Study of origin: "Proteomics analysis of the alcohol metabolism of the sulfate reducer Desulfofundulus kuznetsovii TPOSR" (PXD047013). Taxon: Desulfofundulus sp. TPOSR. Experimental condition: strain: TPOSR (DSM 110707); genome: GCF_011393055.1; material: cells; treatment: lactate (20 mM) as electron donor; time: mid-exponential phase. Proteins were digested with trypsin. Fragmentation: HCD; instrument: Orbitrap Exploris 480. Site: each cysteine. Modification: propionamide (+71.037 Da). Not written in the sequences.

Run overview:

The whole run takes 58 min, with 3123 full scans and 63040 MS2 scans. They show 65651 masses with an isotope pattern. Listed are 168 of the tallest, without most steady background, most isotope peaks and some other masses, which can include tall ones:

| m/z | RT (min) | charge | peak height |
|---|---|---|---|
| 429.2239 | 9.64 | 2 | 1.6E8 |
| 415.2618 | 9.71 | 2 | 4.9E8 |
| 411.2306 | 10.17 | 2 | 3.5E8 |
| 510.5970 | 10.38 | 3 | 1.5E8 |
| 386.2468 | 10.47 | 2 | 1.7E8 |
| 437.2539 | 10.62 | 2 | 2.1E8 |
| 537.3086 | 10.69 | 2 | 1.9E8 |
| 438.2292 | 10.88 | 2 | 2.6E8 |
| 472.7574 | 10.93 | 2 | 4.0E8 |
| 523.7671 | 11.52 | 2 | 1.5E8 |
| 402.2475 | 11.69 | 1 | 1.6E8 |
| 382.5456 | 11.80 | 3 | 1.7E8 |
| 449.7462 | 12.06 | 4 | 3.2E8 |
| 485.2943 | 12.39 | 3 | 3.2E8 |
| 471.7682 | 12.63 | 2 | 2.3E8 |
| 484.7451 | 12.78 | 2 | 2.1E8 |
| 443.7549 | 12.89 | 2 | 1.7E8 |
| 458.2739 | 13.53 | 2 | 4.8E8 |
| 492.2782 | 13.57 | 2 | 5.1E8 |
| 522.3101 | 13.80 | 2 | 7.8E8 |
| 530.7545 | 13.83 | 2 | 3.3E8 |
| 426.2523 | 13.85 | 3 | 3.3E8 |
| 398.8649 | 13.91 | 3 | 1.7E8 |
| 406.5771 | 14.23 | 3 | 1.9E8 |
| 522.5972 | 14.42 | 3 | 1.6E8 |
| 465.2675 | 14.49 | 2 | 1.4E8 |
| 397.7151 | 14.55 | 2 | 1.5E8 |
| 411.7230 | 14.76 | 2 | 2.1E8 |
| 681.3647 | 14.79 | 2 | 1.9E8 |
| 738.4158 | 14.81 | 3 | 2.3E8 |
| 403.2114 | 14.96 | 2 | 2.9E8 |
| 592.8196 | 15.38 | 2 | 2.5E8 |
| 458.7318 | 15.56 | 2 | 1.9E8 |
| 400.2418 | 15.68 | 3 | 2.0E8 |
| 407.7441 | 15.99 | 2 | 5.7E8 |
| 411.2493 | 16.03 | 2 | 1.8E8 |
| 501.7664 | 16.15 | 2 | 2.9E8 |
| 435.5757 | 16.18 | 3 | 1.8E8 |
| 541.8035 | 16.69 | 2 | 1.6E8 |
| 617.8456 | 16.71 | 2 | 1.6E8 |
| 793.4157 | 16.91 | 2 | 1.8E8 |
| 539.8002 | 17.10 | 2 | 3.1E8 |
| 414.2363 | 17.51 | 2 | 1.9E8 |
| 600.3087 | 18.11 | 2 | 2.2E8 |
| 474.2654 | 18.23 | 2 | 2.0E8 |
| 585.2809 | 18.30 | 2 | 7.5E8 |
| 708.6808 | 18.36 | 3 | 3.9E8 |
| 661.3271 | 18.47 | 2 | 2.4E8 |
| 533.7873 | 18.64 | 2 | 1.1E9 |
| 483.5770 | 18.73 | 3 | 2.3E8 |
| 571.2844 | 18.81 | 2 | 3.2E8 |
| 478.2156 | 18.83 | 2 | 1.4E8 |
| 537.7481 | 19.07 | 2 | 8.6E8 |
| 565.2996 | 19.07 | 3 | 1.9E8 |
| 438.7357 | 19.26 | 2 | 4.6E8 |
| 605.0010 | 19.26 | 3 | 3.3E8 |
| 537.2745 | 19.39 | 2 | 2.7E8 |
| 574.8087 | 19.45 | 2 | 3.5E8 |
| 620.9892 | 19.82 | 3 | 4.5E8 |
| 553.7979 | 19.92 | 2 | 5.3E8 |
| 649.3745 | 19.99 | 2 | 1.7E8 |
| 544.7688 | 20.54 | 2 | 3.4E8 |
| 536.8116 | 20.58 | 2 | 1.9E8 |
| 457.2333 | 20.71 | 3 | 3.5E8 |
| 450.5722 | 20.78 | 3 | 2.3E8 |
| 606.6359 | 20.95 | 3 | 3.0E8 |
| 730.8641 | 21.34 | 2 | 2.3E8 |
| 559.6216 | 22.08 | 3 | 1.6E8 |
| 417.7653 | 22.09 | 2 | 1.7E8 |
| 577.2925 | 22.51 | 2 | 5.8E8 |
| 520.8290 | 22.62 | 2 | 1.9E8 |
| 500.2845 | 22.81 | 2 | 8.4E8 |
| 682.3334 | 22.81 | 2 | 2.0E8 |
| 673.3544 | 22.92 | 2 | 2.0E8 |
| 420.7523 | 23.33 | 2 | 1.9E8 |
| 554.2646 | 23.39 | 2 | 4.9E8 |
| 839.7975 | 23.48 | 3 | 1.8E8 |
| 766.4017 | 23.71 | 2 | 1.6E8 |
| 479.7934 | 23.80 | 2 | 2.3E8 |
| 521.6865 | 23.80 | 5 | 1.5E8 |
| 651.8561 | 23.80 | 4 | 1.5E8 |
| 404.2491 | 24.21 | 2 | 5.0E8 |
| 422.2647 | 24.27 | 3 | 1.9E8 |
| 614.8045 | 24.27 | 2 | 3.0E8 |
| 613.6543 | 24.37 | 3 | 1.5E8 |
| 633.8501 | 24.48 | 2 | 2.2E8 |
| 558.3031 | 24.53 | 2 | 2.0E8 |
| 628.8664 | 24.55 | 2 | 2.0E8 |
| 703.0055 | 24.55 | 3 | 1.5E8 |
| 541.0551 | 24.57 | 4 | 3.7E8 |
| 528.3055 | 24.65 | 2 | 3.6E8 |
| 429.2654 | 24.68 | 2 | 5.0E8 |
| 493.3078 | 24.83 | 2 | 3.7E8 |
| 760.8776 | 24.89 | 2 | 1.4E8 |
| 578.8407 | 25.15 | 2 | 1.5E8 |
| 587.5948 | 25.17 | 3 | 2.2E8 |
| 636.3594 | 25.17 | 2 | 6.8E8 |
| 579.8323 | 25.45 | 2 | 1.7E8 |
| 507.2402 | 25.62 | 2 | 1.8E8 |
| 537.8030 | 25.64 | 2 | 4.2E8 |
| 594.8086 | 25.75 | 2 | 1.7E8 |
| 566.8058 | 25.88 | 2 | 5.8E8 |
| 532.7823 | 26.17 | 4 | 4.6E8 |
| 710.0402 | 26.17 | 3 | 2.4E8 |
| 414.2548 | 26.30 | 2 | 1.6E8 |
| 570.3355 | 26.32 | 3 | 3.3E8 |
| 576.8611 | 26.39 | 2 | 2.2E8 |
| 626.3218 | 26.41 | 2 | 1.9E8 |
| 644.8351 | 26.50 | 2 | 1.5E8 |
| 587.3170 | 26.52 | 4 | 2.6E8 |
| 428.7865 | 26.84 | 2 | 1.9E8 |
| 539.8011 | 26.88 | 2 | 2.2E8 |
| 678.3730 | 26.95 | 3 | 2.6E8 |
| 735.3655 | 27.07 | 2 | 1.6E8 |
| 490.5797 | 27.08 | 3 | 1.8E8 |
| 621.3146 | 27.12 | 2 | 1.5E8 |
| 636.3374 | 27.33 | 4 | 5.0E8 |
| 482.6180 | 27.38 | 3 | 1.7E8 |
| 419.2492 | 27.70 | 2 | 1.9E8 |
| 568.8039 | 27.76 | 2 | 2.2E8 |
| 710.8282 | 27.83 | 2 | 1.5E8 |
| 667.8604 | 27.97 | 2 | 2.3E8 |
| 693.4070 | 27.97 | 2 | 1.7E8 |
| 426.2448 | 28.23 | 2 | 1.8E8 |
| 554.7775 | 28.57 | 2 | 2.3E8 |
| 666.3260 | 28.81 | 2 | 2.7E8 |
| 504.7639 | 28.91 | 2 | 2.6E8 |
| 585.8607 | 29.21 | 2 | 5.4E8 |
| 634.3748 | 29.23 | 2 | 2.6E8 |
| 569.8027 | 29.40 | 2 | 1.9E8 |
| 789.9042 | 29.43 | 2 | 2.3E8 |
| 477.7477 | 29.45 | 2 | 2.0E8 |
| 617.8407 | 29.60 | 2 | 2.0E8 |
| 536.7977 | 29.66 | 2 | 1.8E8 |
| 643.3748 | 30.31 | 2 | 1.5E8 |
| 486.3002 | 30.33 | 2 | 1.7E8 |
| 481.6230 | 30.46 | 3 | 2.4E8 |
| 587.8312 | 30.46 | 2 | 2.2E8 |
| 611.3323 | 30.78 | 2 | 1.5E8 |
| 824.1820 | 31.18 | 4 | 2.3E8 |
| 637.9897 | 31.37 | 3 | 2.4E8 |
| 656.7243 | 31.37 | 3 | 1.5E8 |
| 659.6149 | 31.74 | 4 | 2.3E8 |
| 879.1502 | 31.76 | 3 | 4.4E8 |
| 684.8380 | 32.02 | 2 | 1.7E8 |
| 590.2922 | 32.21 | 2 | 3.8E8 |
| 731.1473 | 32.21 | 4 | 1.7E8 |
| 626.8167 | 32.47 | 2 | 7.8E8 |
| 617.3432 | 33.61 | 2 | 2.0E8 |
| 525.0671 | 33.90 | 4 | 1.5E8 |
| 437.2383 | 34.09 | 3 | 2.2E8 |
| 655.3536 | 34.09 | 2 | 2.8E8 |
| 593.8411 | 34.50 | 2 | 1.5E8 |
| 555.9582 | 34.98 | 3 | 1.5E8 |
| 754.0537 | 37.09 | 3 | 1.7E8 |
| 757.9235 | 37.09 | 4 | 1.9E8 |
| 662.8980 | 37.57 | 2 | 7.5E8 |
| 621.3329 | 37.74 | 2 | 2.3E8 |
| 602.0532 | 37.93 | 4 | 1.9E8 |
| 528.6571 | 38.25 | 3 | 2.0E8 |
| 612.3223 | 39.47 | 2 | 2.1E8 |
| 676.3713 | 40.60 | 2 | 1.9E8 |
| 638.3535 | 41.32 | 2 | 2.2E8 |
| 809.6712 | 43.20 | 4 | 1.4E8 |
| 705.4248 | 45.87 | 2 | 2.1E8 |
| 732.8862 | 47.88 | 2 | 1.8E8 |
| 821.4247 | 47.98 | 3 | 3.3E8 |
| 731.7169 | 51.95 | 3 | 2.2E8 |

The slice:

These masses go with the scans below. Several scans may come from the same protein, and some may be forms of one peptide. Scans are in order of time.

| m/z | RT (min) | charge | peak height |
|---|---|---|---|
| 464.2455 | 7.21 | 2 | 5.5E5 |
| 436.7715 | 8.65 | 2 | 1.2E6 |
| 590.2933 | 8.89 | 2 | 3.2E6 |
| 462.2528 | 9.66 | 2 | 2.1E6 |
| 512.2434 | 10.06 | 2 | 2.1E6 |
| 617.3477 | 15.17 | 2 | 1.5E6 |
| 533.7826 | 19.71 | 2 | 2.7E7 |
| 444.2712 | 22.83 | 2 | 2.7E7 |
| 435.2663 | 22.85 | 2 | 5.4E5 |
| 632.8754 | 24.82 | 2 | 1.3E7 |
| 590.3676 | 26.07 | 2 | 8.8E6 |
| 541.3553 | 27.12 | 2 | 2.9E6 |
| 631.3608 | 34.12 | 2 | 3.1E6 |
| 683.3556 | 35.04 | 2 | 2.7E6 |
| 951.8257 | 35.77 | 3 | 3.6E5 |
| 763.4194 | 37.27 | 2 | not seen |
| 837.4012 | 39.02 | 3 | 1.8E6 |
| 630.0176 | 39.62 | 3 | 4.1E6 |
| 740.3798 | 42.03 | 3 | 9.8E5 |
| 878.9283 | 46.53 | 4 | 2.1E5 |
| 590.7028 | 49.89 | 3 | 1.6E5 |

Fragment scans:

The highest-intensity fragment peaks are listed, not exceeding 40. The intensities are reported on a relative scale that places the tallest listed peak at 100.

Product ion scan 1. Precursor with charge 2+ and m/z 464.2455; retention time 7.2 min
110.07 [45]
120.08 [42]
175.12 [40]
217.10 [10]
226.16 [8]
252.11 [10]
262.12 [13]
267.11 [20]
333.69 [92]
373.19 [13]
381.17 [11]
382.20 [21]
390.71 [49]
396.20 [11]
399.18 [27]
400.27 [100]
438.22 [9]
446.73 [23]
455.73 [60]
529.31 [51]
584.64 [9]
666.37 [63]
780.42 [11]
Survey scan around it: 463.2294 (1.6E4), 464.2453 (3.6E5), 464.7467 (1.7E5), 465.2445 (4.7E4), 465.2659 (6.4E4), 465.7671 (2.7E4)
Potential peptides:
1. FNHEPKR [0.99]
Fragment ions: H immonium at 110.07; F immonium at 120.08; y1 at 175.12; int. NH at 252.11; b2 at 262.12; int. HE at 267.11; y5 2+ at 333.69; b3-H2O at 381.17; y6-NH3 2+ at 382.20; y6 2+ at 390.71; b3 at 399.18; y3 at 400.27; p-NH3 2+ at 455.73; y4 at 529.31; y5 at 666.37; y6 at 780.42

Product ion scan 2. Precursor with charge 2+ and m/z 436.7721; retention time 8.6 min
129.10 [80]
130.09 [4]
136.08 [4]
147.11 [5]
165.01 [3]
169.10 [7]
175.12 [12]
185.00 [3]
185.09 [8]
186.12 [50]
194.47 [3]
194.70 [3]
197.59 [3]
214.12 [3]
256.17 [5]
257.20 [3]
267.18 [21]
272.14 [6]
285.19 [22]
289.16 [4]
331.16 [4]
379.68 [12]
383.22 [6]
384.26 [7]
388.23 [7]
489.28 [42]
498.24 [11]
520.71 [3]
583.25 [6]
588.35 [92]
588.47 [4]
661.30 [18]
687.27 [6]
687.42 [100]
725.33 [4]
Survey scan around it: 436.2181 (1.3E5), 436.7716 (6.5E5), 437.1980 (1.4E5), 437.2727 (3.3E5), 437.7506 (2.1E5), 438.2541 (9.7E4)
Potential peptides:
1. GKVVTVNR [0.99]
Fragment ions: b2-NH3 at 169.10; y1 at 175.12; b2 at 186.12; int. VN at 214.12; a3 at 257.20; b3-H2O at 267.18; y2-NH3 at 272.14; b3 at 285.19; y2 at 289.16; b4 at 384.26; y3 at 388.23; y4 at 489.28; y5 at 588.35; y6 at 687.42

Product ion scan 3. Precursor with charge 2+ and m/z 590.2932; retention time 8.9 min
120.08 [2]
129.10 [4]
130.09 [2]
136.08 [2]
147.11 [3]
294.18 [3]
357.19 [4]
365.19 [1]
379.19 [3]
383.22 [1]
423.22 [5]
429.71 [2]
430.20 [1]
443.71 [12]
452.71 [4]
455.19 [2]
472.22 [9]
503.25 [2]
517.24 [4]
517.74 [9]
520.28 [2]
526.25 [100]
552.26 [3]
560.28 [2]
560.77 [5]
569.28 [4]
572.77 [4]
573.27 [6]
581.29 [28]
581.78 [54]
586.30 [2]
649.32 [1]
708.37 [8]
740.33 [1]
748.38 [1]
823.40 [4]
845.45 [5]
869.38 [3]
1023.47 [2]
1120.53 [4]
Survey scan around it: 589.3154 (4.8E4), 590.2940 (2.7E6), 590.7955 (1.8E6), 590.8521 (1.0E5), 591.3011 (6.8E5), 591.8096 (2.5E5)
Potential peptides:
1. RAEDREEFK [0.99]
Fragment ions: F immonium at 120.08; y1-H2O at 129.10; y1-NH3 at 130.09; y1 at 147.11; y2 at 294.18; b3 at 357.19; b6 2+ at 379.19; y3 at 423.22; b7 2+ at 443.71; b4-NH3 at 455.19; b4 at 472.22; b8 2+ at 517.24; p-H2O 2+ at 581.29; p-NH3 2+ at 581.78; y5 at 708.37; b6-NH3 at 740.33; y6 at 823.40; b7-NH3 at 869.38; y8 at 1023.47

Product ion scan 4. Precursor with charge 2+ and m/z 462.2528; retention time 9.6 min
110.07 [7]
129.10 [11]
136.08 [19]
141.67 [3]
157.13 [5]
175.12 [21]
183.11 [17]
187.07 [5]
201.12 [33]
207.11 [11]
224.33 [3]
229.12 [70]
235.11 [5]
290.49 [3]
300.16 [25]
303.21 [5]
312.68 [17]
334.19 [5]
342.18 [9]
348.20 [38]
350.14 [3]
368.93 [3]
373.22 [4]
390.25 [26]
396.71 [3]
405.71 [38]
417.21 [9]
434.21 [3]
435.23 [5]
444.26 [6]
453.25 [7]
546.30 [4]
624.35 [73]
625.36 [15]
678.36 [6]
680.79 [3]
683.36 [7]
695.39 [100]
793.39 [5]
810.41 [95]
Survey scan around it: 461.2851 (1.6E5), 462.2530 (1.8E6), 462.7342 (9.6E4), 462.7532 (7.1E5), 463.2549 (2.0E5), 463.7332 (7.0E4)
Potential peptides:
1. LDAYASKR [0.99]
Fragment ions: Y immonium at 136.08; y1 at 175.12; int. DA at 187.07; a2 at 201.12; int. AY-CO at 207.11; b2 at 229.12; int. AY at 235.11; b3 at 300.16; y2 at 303.21; y5 2+ at 312.68; y6 2+ at 348.20; int. DAY at 350.14; y3 at 390.25; y7-H2O 2+ at 396.71; y7 2+ at 405.71; y4-NH3 at 444.26; p-H2O 2+ at 453.25; y5 at 624.35; y6-NH3 at 678.36; y6 at 695.39; y7-NH3 at 793.39; y7 at 810.41

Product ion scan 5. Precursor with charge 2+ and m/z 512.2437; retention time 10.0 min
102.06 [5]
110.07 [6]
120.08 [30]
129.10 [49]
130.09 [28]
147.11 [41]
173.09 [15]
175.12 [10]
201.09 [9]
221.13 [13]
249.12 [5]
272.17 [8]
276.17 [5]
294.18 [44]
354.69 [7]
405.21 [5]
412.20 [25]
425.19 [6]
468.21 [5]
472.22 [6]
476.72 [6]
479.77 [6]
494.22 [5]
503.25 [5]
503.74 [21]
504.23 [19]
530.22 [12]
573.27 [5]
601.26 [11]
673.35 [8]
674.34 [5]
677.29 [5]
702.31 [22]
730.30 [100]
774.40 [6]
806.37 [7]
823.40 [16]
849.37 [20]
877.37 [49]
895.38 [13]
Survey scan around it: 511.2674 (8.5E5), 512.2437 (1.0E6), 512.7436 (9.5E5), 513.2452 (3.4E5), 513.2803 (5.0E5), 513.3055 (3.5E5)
Compared with scan 3, the neutral mass is about 156.10 Da lighter. Recurring here: scan 3's y1, y2 and y6. Shifted by that mass: scan 3's b3 to 201.09 (b2 here).
Potential peptides:
1. AEDREEFK [0.99]
Fragment ions: E immonium at 102.06; F immonium at 120.08; y1-H2O at 129.10; y1-NH3 at 130.09; y1 at 147.11; a2 at 173.09; b2 at 201.09; y2-H2O at 276.17; y2 at 294.18; y5 2+ at 354.69; y3-H2O at 405.21; y6 2+ at 412.20; y7-NH3 2+ at 468.21; b4 at 472.22; y7 2+ at 476.72; a5 at 573.27; b5 at 601.26; a6 at 702.31; b6 at 730.30; y6-NH3 at 806.37; y6 at 823.40; a7 at 849.37; b7 at 877.37

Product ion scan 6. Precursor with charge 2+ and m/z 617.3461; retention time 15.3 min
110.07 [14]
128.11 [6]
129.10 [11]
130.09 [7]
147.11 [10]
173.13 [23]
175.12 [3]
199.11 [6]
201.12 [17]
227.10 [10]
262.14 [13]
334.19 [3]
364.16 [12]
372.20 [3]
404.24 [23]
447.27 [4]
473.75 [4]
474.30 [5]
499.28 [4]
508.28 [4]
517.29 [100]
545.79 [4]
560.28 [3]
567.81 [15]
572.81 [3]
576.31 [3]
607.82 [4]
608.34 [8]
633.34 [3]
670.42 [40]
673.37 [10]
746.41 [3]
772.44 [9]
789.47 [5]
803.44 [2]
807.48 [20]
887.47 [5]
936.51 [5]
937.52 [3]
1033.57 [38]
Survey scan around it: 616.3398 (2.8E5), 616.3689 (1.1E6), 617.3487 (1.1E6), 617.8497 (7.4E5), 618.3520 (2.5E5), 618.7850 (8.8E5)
Potential peptides:
1. VTPEHPVLVDK [0.99]
Fragment ions: H immonium at 110.07; y1-H2O at 129.10; y1-NH3 at 130.09; y1 at 147.11; a2 at 173.13; int. TP at 199.11; b2 at 201.12; int. PE at 227.10; y2 at 262.14; int. HPV at 334.19; int. PEH at 364.16; y7 2+ at 404.24; y4 at 474.30; y9-H2O 2+ at 508.28; y9 2+ at 517.29; int. PEHPV at 560.28; y10 2+ at 567.81; p-H2O 2+ at 608.34; y6 at 670.42; int. PEHPVL at 673.37; y7-H2O at 789.47; y7 at 807.48; y9 at 1033.57

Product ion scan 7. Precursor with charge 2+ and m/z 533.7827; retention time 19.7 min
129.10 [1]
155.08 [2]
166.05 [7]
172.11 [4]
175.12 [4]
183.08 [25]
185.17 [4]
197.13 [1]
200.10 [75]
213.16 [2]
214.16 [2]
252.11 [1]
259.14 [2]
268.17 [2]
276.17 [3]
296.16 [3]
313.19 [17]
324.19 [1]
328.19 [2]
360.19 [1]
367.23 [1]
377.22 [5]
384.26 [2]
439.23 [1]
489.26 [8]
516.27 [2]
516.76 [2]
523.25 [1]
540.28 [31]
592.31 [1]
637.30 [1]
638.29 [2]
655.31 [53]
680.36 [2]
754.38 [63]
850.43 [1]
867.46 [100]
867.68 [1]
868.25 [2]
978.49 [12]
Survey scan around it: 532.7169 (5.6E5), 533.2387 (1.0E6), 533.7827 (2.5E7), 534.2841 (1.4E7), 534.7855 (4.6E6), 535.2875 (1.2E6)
Potential peptides:
1. AQLVDYTTR [0.99]
Fragment ions: a2 at 172.11; y1 at 175.12; b2-NH3 at 183.08; int. LV-CO at 185.17; b2 at 200.10; int. LV at 213.16; y2-NH3 at 259.14; y2 at 276.17; b3-NH3 at 296.16; b3 at 313.19; int. LVD at 328.19; y3-NH3 at 360.19; y3 at 377.22; y8-H2O 2+ at 489.26; y4-NH3 at 523.25; y4 at 540.28; y5-H2O at 637.30; y5-NH3 at 638.29; y5 at 655.31; y6 at 754.38; y7-NH3 at 850.43; y7 at 867.46; y8-NH3 at 978.49

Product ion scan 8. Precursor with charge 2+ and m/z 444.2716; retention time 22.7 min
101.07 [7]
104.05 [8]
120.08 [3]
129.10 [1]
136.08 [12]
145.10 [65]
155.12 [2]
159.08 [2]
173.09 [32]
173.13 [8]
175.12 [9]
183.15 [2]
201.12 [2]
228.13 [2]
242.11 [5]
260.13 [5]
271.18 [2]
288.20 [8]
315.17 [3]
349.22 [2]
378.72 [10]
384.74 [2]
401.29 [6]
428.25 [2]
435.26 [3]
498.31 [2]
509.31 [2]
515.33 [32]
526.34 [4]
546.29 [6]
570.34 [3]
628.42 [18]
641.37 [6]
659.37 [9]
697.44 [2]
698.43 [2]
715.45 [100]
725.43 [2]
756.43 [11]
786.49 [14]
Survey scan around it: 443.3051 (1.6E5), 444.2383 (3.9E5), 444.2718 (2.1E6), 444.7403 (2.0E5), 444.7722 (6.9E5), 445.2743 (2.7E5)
Potential peptides:
1. TASLNIIR [0.99]
Fragment ions: a2 at 145.10; int. AS at 159.08; b2 at 173.09; int. SL-CO at 173.13; y1 at 175.12; int. SL at 201.12; int. LN at 228.13; b3-H2O at 242.11; b3 at 260.13; y2-NH3 at 271.18; y2 at 288.20; int. SLN at 315.17; y6-H2O 2+ at 349.22; y7-H2O 2+ at 384.74; y3 at 401.29; int. SLNI at 428.25; p-H2O 2+ at 435.26; y4-NH3 at 498.31; y4 at 515.33; y5 at 628.42; y6-H2O at 697.44; y6-NH3 at 698.43; y6 at 715.45; y7 at 786.49

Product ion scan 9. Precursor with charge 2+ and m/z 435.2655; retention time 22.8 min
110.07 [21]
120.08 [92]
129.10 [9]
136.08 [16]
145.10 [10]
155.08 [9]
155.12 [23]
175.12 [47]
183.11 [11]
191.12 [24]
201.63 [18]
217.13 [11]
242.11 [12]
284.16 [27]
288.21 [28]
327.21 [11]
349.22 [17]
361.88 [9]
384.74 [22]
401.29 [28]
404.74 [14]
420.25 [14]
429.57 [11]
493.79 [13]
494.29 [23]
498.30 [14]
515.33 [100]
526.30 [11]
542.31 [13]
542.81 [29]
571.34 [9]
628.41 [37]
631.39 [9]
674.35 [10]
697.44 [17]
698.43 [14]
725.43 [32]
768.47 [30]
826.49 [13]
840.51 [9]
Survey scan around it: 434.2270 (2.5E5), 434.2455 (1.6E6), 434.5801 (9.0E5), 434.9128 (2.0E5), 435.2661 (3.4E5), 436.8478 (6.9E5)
Relative to scan 8, this peptide measures about 18.01 Da lighter. The peaks in common include that scan's y1, y2, y3, y4 and y5. Moved by the same mass: that scan's b3 to 242.11, y6 to 697.44, y7 to 768.47.
Potential peptides:
1. TAS(-h2o)LNIIR [0.90]
Fragment ions: a2 at 145.10; b2-H2O at 155.08; int. S(-h2o)L-CO at 155.12; y1 at 175.12; int. S(-h2o)L at 183.11; b3 at 242.11; y2 at 288.21; y6 2+ at 349.22; y7 2+ at 384.74; y3 at 401.29; y4-NH3 at 498.30; y4 at 515.33; y5 at 628.41; y6 at 697.44; y7 at 768.47

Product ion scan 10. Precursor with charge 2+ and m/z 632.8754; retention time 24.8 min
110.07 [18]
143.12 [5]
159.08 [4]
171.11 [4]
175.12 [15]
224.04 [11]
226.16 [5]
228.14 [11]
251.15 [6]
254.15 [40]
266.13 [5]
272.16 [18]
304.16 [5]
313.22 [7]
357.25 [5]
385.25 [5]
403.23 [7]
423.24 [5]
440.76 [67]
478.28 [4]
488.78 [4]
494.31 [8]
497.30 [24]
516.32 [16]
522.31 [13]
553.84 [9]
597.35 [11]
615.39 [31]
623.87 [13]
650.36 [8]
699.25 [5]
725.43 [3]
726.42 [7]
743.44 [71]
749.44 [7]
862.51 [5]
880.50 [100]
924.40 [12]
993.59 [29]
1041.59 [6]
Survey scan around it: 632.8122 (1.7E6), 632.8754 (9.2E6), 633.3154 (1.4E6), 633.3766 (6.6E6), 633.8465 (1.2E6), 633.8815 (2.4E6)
Potential peptides:
1. ASIIHQVLVER [0.99]
Fragment ions: H immonium at 110.07; b2 at 159.08; y1 at 175.12; int. QV at 228.14; int. IH at 251.15; b3-H2O at 254.15; int. HQ at 266.13; b3 at 272.16; y2 at 304.16; a4 at 357.25; b4 at 385.25; y3 at 403.23; y7 2+ at 440.76; int. IHQV at 478.28; y8-NH3 2+ at 488.78; a5 at 494.31; y8 2+ at 497.30; y4 at 516.32; b5 at 522.31; y9 2+ at 553.84; y10 2+ at 597.35; y5 at 615.39; p-H2O 2+ at 623.87; b6 at 650.36; y6-H2O at 725.43; y6-NH3 at 726.42; y6 at 743.44; b7 at 749.44; b8 at 862.51; y7 at 880.50; y8 at 993.59

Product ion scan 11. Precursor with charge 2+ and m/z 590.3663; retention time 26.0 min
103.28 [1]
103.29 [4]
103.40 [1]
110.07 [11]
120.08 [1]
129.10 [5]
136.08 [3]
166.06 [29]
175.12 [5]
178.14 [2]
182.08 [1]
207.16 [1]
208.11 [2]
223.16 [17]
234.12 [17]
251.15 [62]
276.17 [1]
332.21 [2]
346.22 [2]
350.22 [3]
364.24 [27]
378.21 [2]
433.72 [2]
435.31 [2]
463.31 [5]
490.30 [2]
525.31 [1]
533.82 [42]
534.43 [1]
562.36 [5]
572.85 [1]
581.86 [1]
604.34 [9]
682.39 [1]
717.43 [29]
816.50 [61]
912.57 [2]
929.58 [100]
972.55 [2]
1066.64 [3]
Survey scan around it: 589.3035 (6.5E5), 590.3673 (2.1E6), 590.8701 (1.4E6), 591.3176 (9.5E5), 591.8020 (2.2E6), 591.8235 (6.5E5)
Potential peptides:
1. IHLVINTLTR [0.99]
Fragment ions: H immonium at 110.07; y1 at 175.12; a2 at 223.16; b2 at 251.15; y2 at 276.17; b3-H2O at 346.22; int. HLV at 350.22; b3 at 364.24; a4 at 435.31; b4 at 463.31; y4 at 490.30; y9-NH3 2+ at 525.31; y9 2+ at 533.82; y5 at 604.34; y6 at 717.43; y7 at 816.50; y8 at 929.58; y9 at 1066.64

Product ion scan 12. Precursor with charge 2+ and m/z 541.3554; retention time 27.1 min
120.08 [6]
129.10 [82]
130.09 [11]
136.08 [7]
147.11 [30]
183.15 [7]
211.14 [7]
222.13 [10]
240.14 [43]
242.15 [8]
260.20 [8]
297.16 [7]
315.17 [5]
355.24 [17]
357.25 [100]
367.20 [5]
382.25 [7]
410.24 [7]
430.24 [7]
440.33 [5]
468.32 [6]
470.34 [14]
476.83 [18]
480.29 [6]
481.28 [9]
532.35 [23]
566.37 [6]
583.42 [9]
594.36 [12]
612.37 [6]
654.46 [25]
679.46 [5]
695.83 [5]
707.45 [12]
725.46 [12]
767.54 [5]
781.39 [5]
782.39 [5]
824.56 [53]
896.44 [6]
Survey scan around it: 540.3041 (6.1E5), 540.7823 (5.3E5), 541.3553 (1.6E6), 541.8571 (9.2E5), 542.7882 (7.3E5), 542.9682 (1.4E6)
Potential peptides:
1. EKGLALIPLK [0.99]
Fragment ions: y1-H2O at 129.10; y1-NH3 at 130.09; y1 at 147.11; int. IP-CO at 183.15; int. IP at 211.14; b2-H2O at 240.14; int. GLA at 242.15; y2 at 260.20; b3-H2O at 297.16; b3 at 315.17; int. GLAL at 355.24; y3 at 357.25; b4-H2O at 410.24; y9-NH3 2+ at 468.32; y4 at 470.34; y9 2+ at 476.83; b5-H2O at 481.28; p-H2O 2+ at 532.35; y5 at 583.42; b6-H2O at 594.36; b6 at 612.37; y6 at 654.46; b7-H2O at 707.45; b7 at 725.46; y7 at 767.54; y8 at 824.56

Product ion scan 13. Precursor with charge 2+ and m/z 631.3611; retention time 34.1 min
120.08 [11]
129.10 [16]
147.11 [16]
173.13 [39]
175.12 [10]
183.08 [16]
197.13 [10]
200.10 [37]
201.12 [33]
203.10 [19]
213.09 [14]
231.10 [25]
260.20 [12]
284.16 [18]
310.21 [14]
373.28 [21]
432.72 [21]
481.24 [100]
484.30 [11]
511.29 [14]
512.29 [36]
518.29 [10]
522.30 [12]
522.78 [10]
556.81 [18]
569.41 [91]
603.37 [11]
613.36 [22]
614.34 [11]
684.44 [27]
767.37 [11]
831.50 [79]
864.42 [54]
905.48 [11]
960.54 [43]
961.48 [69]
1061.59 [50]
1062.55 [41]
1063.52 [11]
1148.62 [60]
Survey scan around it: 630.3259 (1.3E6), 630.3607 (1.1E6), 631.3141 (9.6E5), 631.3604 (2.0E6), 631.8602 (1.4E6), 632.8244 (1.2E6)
Potential peptides:
1. ISTEFDPVLLK [0.99]
Fragment ions: F immonium at 120.08; y1-H2O at 129.10; y1 at 147.11; a2 at 173.13; int. PV at 197.13; b2 at 201.12; int. TE-CO at 203.10; int. DP at 213.09; int. TE at 231.10; y2 at 260.20; b3-H2O at 284.16; int. PVL at 310.21; y3 at 373.28; y9-H2O 2+ at 522.30; y5 at 569.41; y6 at 684.44; y7 at 831.50; y8 at 960.54; y9 at 1061.59; y10 at 1148.62

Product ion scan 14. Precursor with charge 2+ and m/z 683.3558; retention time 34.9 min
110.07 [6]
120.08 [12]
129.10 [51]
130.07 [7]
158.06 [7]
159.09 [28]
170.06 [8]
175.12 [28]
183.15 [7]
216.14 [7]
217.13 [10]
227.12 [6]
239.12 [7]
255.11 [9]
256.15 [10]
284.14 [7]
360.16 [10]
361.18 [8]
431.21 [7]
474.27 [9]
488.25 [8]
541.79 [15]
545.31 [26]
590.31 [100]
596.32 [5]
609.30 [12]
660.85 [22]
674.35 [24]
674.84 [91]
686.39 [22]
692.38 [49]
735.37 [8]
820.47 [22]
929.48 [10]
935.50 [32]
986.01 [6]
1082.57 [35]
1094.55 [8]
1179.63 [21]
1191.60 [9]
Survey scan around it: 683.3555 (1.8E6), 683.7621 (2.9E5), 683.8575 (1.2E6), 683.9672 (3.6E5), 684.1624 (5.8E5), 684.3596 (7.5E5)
Potential peptides:
1. WPFDKFALADR [0.99]
Fragment ions: F immonium at 120.08; W immonium at 159.09; y1 at 175.12; a2 at 256.15; b2 at 284.14; int. PFD at 360.16; y3 at 361.18; b3 at 431.21; y4 at 474.27; y9 2+ at 541.79; y5 at 545.31; y10 2+ at 590.31; p-H2O 2+ at 674.35; p-NH3 2+ at 674.84; y6 at 692.38; y7 at 820.47; y8 at 935.50; y9 at 1082.57; y10 at 1179.63; b10 at 1191.60

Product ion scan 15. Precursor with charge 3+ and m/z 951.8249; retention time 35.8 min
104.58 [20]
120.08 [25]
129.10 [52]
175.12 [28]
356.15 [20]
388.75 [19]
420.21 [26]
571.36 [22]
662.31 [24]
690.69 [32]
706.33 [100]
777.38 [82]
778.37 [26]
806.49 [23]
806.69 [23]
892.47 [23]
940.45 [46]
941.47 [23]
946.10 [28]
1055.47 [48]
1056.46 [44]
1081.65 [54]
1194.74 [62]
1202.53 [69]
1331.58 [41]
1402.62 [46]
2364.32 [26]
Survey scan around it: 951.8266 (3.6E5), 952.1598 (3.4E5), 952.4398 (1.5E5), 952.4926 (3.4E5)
Potential peptides:
1. KVMVIGSGPIVIGQAAEFDYAGTQACR picked at isotope +1 [0.90]
Fragment ions: F immonium at 120.08; y1 at 175.12; y3 at 420.21; b5 at 571.36; y6 at 706.33; y7 at 777.38; y8 at 940.45; y9 at 1055.47; b11 at 1081.65; b12 at 1194.74; y10 at 1202.53; y11 at 1331.58; y12 at 1402.62

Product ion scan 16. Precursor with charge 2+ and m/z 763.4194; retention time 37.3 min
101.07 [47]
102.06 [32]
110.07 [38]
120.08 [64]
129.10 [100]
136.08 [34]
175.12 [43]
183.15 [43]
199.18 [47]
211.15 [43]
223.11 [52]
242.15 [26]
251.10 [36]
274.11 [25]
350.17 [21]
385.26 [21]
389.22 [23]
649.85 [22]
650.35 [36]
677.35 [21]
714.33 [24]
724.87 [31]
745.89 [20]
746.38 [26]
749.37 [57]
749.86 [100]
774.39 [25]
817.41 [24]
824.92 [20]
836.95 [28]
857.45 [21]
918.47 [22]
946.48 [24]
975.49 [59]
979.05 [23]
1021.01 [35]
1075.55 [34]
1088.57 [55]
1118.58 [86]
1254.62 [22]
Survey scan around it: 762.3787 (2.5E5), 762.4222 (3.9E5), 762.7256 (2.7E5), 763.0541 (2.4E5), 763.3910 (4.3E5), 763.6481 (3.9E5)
Potential peptides:
1. AGIPVLGTAVEDIDR [0.90]
Fragment ions: a2 at 101.07; E immonium at 102.06; y1 at 175.12; b3 at 242.15; y6 at 746.38; y7 at 817.41; y8 at 918.47; y9 at 975.49; y10 at 1088.57

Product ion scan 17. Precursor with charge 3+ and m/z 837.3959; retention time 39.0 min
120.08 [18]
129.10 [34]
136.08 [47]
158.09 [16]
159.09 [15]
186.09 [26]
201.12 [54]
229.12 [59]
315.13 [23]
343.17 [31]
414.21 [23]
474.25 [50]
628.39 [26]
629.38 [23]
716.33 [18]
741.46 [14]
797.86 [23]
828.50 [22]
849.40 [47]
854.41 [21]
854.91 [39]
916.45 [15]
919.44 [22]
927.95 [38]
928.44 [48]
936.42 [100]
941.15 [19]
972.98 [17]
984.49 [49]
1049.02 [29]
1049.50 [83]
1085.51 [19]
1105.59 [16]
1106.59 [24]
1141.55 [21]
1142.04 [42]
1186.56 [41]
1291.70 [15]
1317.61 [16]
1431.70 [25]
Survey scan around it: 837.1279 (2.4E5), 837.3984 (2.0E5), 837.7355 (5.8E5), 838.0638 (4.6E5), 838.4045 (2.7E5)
Potential peptides:
1. VENAELFLYNMHISPYDQGNR [0.90]
Fragment ions: F immonium at 120.08; Y immonium at 136.08; y1-NH3 at 158.09; int. NA at 186.09; a2 at 201.12; b2 at 229.12; int. ENA at 315.13; b3 at 343.17; b4 at 414.21; y4 at 474.25; y12 2+ at 716.33; y13 2+ at 797.86; y7 at 849.40; y14 2+ at 854.41; y15-NH3 2+ at 919.44; y15 2+ at 927.95; y15 2+ isotope at 928.44; y8 at 936.42; y16 2+ at 984.49; y17 2+ at 1049.02; y9 at 1049.50; y19 2+ at 1141.55; y10 at 1186.56; y11 at 1317.61

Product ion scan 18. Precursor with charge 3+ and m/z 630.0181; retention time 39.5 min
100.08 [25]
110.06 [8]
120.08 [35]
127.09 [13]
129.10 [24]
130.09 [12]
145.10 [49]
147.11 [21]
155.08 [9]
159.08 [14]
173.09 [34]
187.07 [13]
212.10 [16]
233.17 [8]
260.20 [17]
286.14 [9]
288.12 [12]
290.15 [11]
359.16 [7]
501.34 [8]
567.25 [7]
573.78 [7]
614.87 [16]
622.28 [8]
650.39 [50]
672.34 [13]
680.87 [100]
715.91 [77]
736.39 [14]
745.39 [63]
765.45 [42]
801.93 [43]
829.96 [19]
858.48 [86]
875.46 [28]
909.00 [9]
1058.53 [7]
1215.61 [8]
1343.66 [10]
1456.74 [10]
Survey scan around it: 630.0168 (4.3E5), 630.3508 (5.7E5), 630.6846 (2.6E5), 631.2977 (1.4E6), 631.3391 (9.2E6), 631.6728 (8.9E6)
Potential peptides:
1. ATGEVMAIDRTLEGALLK [0.99]
Fragment ions: y1-H2O at 129.10; y1-NH3 at 130.09; a2 at 145.10; y1 at 147.11; b2-H2O at 155.08; int. TG at 159.08; b2 at 173.09; int. GE at 187.07; b3-H2O at 212.10; y2 at 260.20; int. GEV at 286.14; int. TGE at 288.12; b4 at 359.16; y5 at 501.34; y11 2+ at 614.87; y12 2+ at 650.39; y13 2+ at 715.91; y14 2+ at 765.45; y15 2+ at 829.96; y16 2+ at 858.48; y17 2+ at 909.00

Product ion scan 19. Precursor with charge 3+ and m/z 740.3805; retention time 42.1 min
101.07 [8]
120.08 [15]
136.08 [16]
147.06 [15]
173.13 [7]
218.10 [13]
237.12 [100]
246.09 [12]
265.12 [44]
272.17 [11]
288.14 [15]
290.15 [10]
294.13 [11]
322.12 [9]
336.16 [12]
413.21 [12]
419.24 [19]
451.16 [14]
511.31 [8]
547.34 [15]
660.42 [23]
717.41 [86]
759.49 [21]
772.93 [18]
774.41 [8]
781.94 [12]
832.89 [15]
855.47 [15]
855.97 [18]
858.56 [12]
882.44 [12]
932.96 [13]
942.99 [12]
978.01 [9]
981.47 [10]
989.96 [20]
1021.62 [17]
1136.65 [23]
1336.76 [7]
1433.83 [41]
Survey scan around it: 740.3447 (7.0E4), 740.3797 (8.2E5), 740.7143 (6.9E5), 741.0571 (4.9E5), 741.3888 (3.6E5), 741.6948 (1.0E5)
Potential peptides:
1. TYACFEPSIDYVVLKFPR [0.99]
Fragment ions: F immonium at 120.08; Y immonium at 136.08; int. AC-CO at 218.10; a2 at 237.12; int. AC at 246.09; b2 at 265.12; y2 at 272.17; int. CF-CO at 294.13; int. CF at 322.12; b3 at 336.16; int. PSID at 413.21; y3 at 419.24; y8 2+ at 511.31; y4 at 547.34; y5 at 660.42; y12 2+ at 717.41; y6 at 759.49; y13-H2O 2+ at 772.93; y13 2+ at 781.94; y14 2+ at 855.47; y14 2+ isotope at 855.97; y7 at 858.56; y16 2+ at 978.01; y8 at 1021.62; y9 at 1136.65; y11 at 1336.76; y12 at 1433.83

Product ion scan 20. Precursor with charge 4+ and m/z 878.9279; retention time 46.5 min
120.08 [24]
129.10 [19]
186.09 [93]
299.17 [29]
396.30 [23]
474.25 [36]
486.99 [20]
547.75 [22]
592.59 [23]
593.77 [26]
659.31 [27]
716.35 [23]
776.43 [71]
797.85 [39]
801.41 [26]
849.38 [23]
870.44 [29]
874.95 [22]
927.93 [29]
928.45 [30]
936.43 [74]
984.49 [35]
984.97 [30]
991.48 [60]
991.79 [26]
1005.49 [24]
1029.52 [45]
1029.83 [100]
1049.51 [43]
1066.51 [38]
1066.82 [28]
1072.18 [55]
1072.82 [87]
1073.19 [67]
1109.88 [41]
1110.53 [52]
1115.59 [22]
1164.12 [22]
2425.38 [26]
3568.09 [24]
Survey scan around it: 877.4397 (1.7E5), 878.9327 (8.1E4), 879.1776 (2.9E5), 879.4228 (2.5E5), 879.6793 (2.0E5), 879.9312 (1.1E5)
Against scan 17, the neutral mass is about 1002.52 Da heavier. The peaks in common include scan 17's y4, y7, y8, y9, y13 2+, y15 2+ and y16 2+.
Potential peptides:
1. ANLQDSFARVENAELFLYNMHISPYDQGNR [0.90]
Fragment ions: F immonium at 120.08; b2 at 186.09; b3 at 299.17; y4 at 474.25; y11 2+ at 659.31; y13 2+ at 797.85; y7 at 849.38; y15 2+ at 927.93; y8 at 936.43; y16 2+ at 984.49; y9 at 1049.51; y27 3+ at 1072.18; y28 3+ at 1109.88

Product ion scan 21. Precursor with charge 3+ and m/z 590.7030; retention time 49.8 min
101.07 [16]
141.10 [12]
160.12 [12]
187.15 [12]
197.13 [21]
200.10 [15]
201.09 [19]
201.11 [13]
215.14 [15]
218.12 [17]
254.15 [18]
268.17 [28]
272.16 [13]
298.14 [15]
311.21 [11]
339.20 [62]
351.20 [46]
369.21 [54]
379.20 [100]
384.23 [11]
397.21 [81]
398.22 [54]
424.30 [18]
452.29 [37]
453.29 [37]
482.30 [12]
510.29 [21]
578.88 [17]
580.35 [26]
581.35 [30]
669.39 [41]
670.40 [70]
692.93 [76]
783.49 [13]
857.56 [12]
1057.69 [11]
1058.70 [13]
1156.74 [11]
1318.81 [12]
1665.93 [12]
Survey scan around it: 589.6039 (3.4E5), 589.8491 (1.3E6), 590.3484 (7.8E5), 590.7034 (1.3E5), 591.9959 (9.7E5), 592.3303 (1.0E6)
Potential peptides:
1. ITGIPMVSLATKVILGR picked at isotope +1 [0.90]
Fragment ions: a2 at 187.15; b2-H2O at 197.13; b2 at 215.14; b3-H2O at 254.15; b3 at 272.16; b5 at 482.30; y11 2+ at 578.88; y13 2+ at 692.93; y8 at 857.56; y10 at 1057.69; y11 at 1156.74

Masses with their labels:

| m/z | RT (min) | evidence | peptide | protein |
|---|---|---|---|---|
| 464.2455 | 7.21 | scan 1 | FNHEPKR | smpB |
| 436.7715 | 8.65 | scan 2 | GKVVTVNR | smpB |
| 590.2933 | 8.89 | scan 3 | RAEDREEFK | carB |
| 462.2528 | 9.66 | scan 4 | LDAYASKR | Uncharacterized protein family (UPF0175) (A0A1M6JJN1) |
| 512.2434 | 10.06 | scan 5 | AEDREEFK | carB |
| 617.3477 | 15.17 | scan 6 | VTPEHPVLVDK | carB |
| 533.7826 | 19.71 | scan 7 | AQLVDYTTR | carB |
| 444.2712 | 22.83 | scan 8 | TASLNIIR | carB |
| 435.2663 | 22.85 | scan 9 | TAS(-h2o)LNIIR | carB |
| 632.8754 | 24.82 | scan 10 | ASIIHQVLVER | carB |
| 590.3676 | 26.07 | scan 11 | IHLVINTLTR | carB |
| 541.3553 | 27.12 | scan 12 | EKGLALIPLK | smpB |
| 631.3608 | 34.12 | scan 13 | ISTEFDPVLLK | Uncharacterized protein family (UPF0175) (A0A1M6JJN1) |
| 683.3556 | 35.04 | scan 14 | WPFDKFALADR | carB |
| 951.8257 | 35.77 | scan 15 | KVMVIGSGPIVIGQAAEFDYAGTQACR picked at isotope +1 | carB |
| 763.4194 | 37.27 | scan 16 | AGIPVLGTAVEDIDR | a variant or close relative of carB |
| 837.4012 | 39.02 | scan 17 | VENAELFLYNMHISPYDQGNR | smpB |
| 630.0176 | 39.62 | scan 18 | ATGEVMAIDRTLEGALLK | carB |
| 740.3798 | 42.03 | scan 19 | TYACFEPSIDYVVLKFPR | carB |
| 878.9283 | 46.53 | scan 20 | ANLQDSFARVENAELFLYNMHISPYDQGNR | smpB |
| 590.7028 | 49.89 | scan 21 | ITGIPMVSLATKVILGR picked at isotope +1 | carB |

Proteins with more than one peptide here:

- Scans 1, 2, 12, 17 and 20: 5 peptides of SsrA-binding protein (smpB, A0A1M6C5Y5, Desulfofundulus thermosubterraneus). These scans cover residues 3-10, 41-77 and 97-106 of its 151 residues.
- Scans 3, 5, 6, 7, 8, 9, 10, 11, 14, 15, 16, 18, 19 and 21: 13 peptides of Carbamoyl phosphate synthase large chain (carB, A0A1M6BTE4, Desulfofundulus thermosubterraneus) or of its close relatives.
- Scans 4 and 13: 2 peptides of Uncharacterized protein family (UPF0175) (SAMN02745219_02624, A0A1M6JJN1, Desulfofundulus thermosubterraneus). These scans cover residues 7-17 and 19-26 of its 109 residues.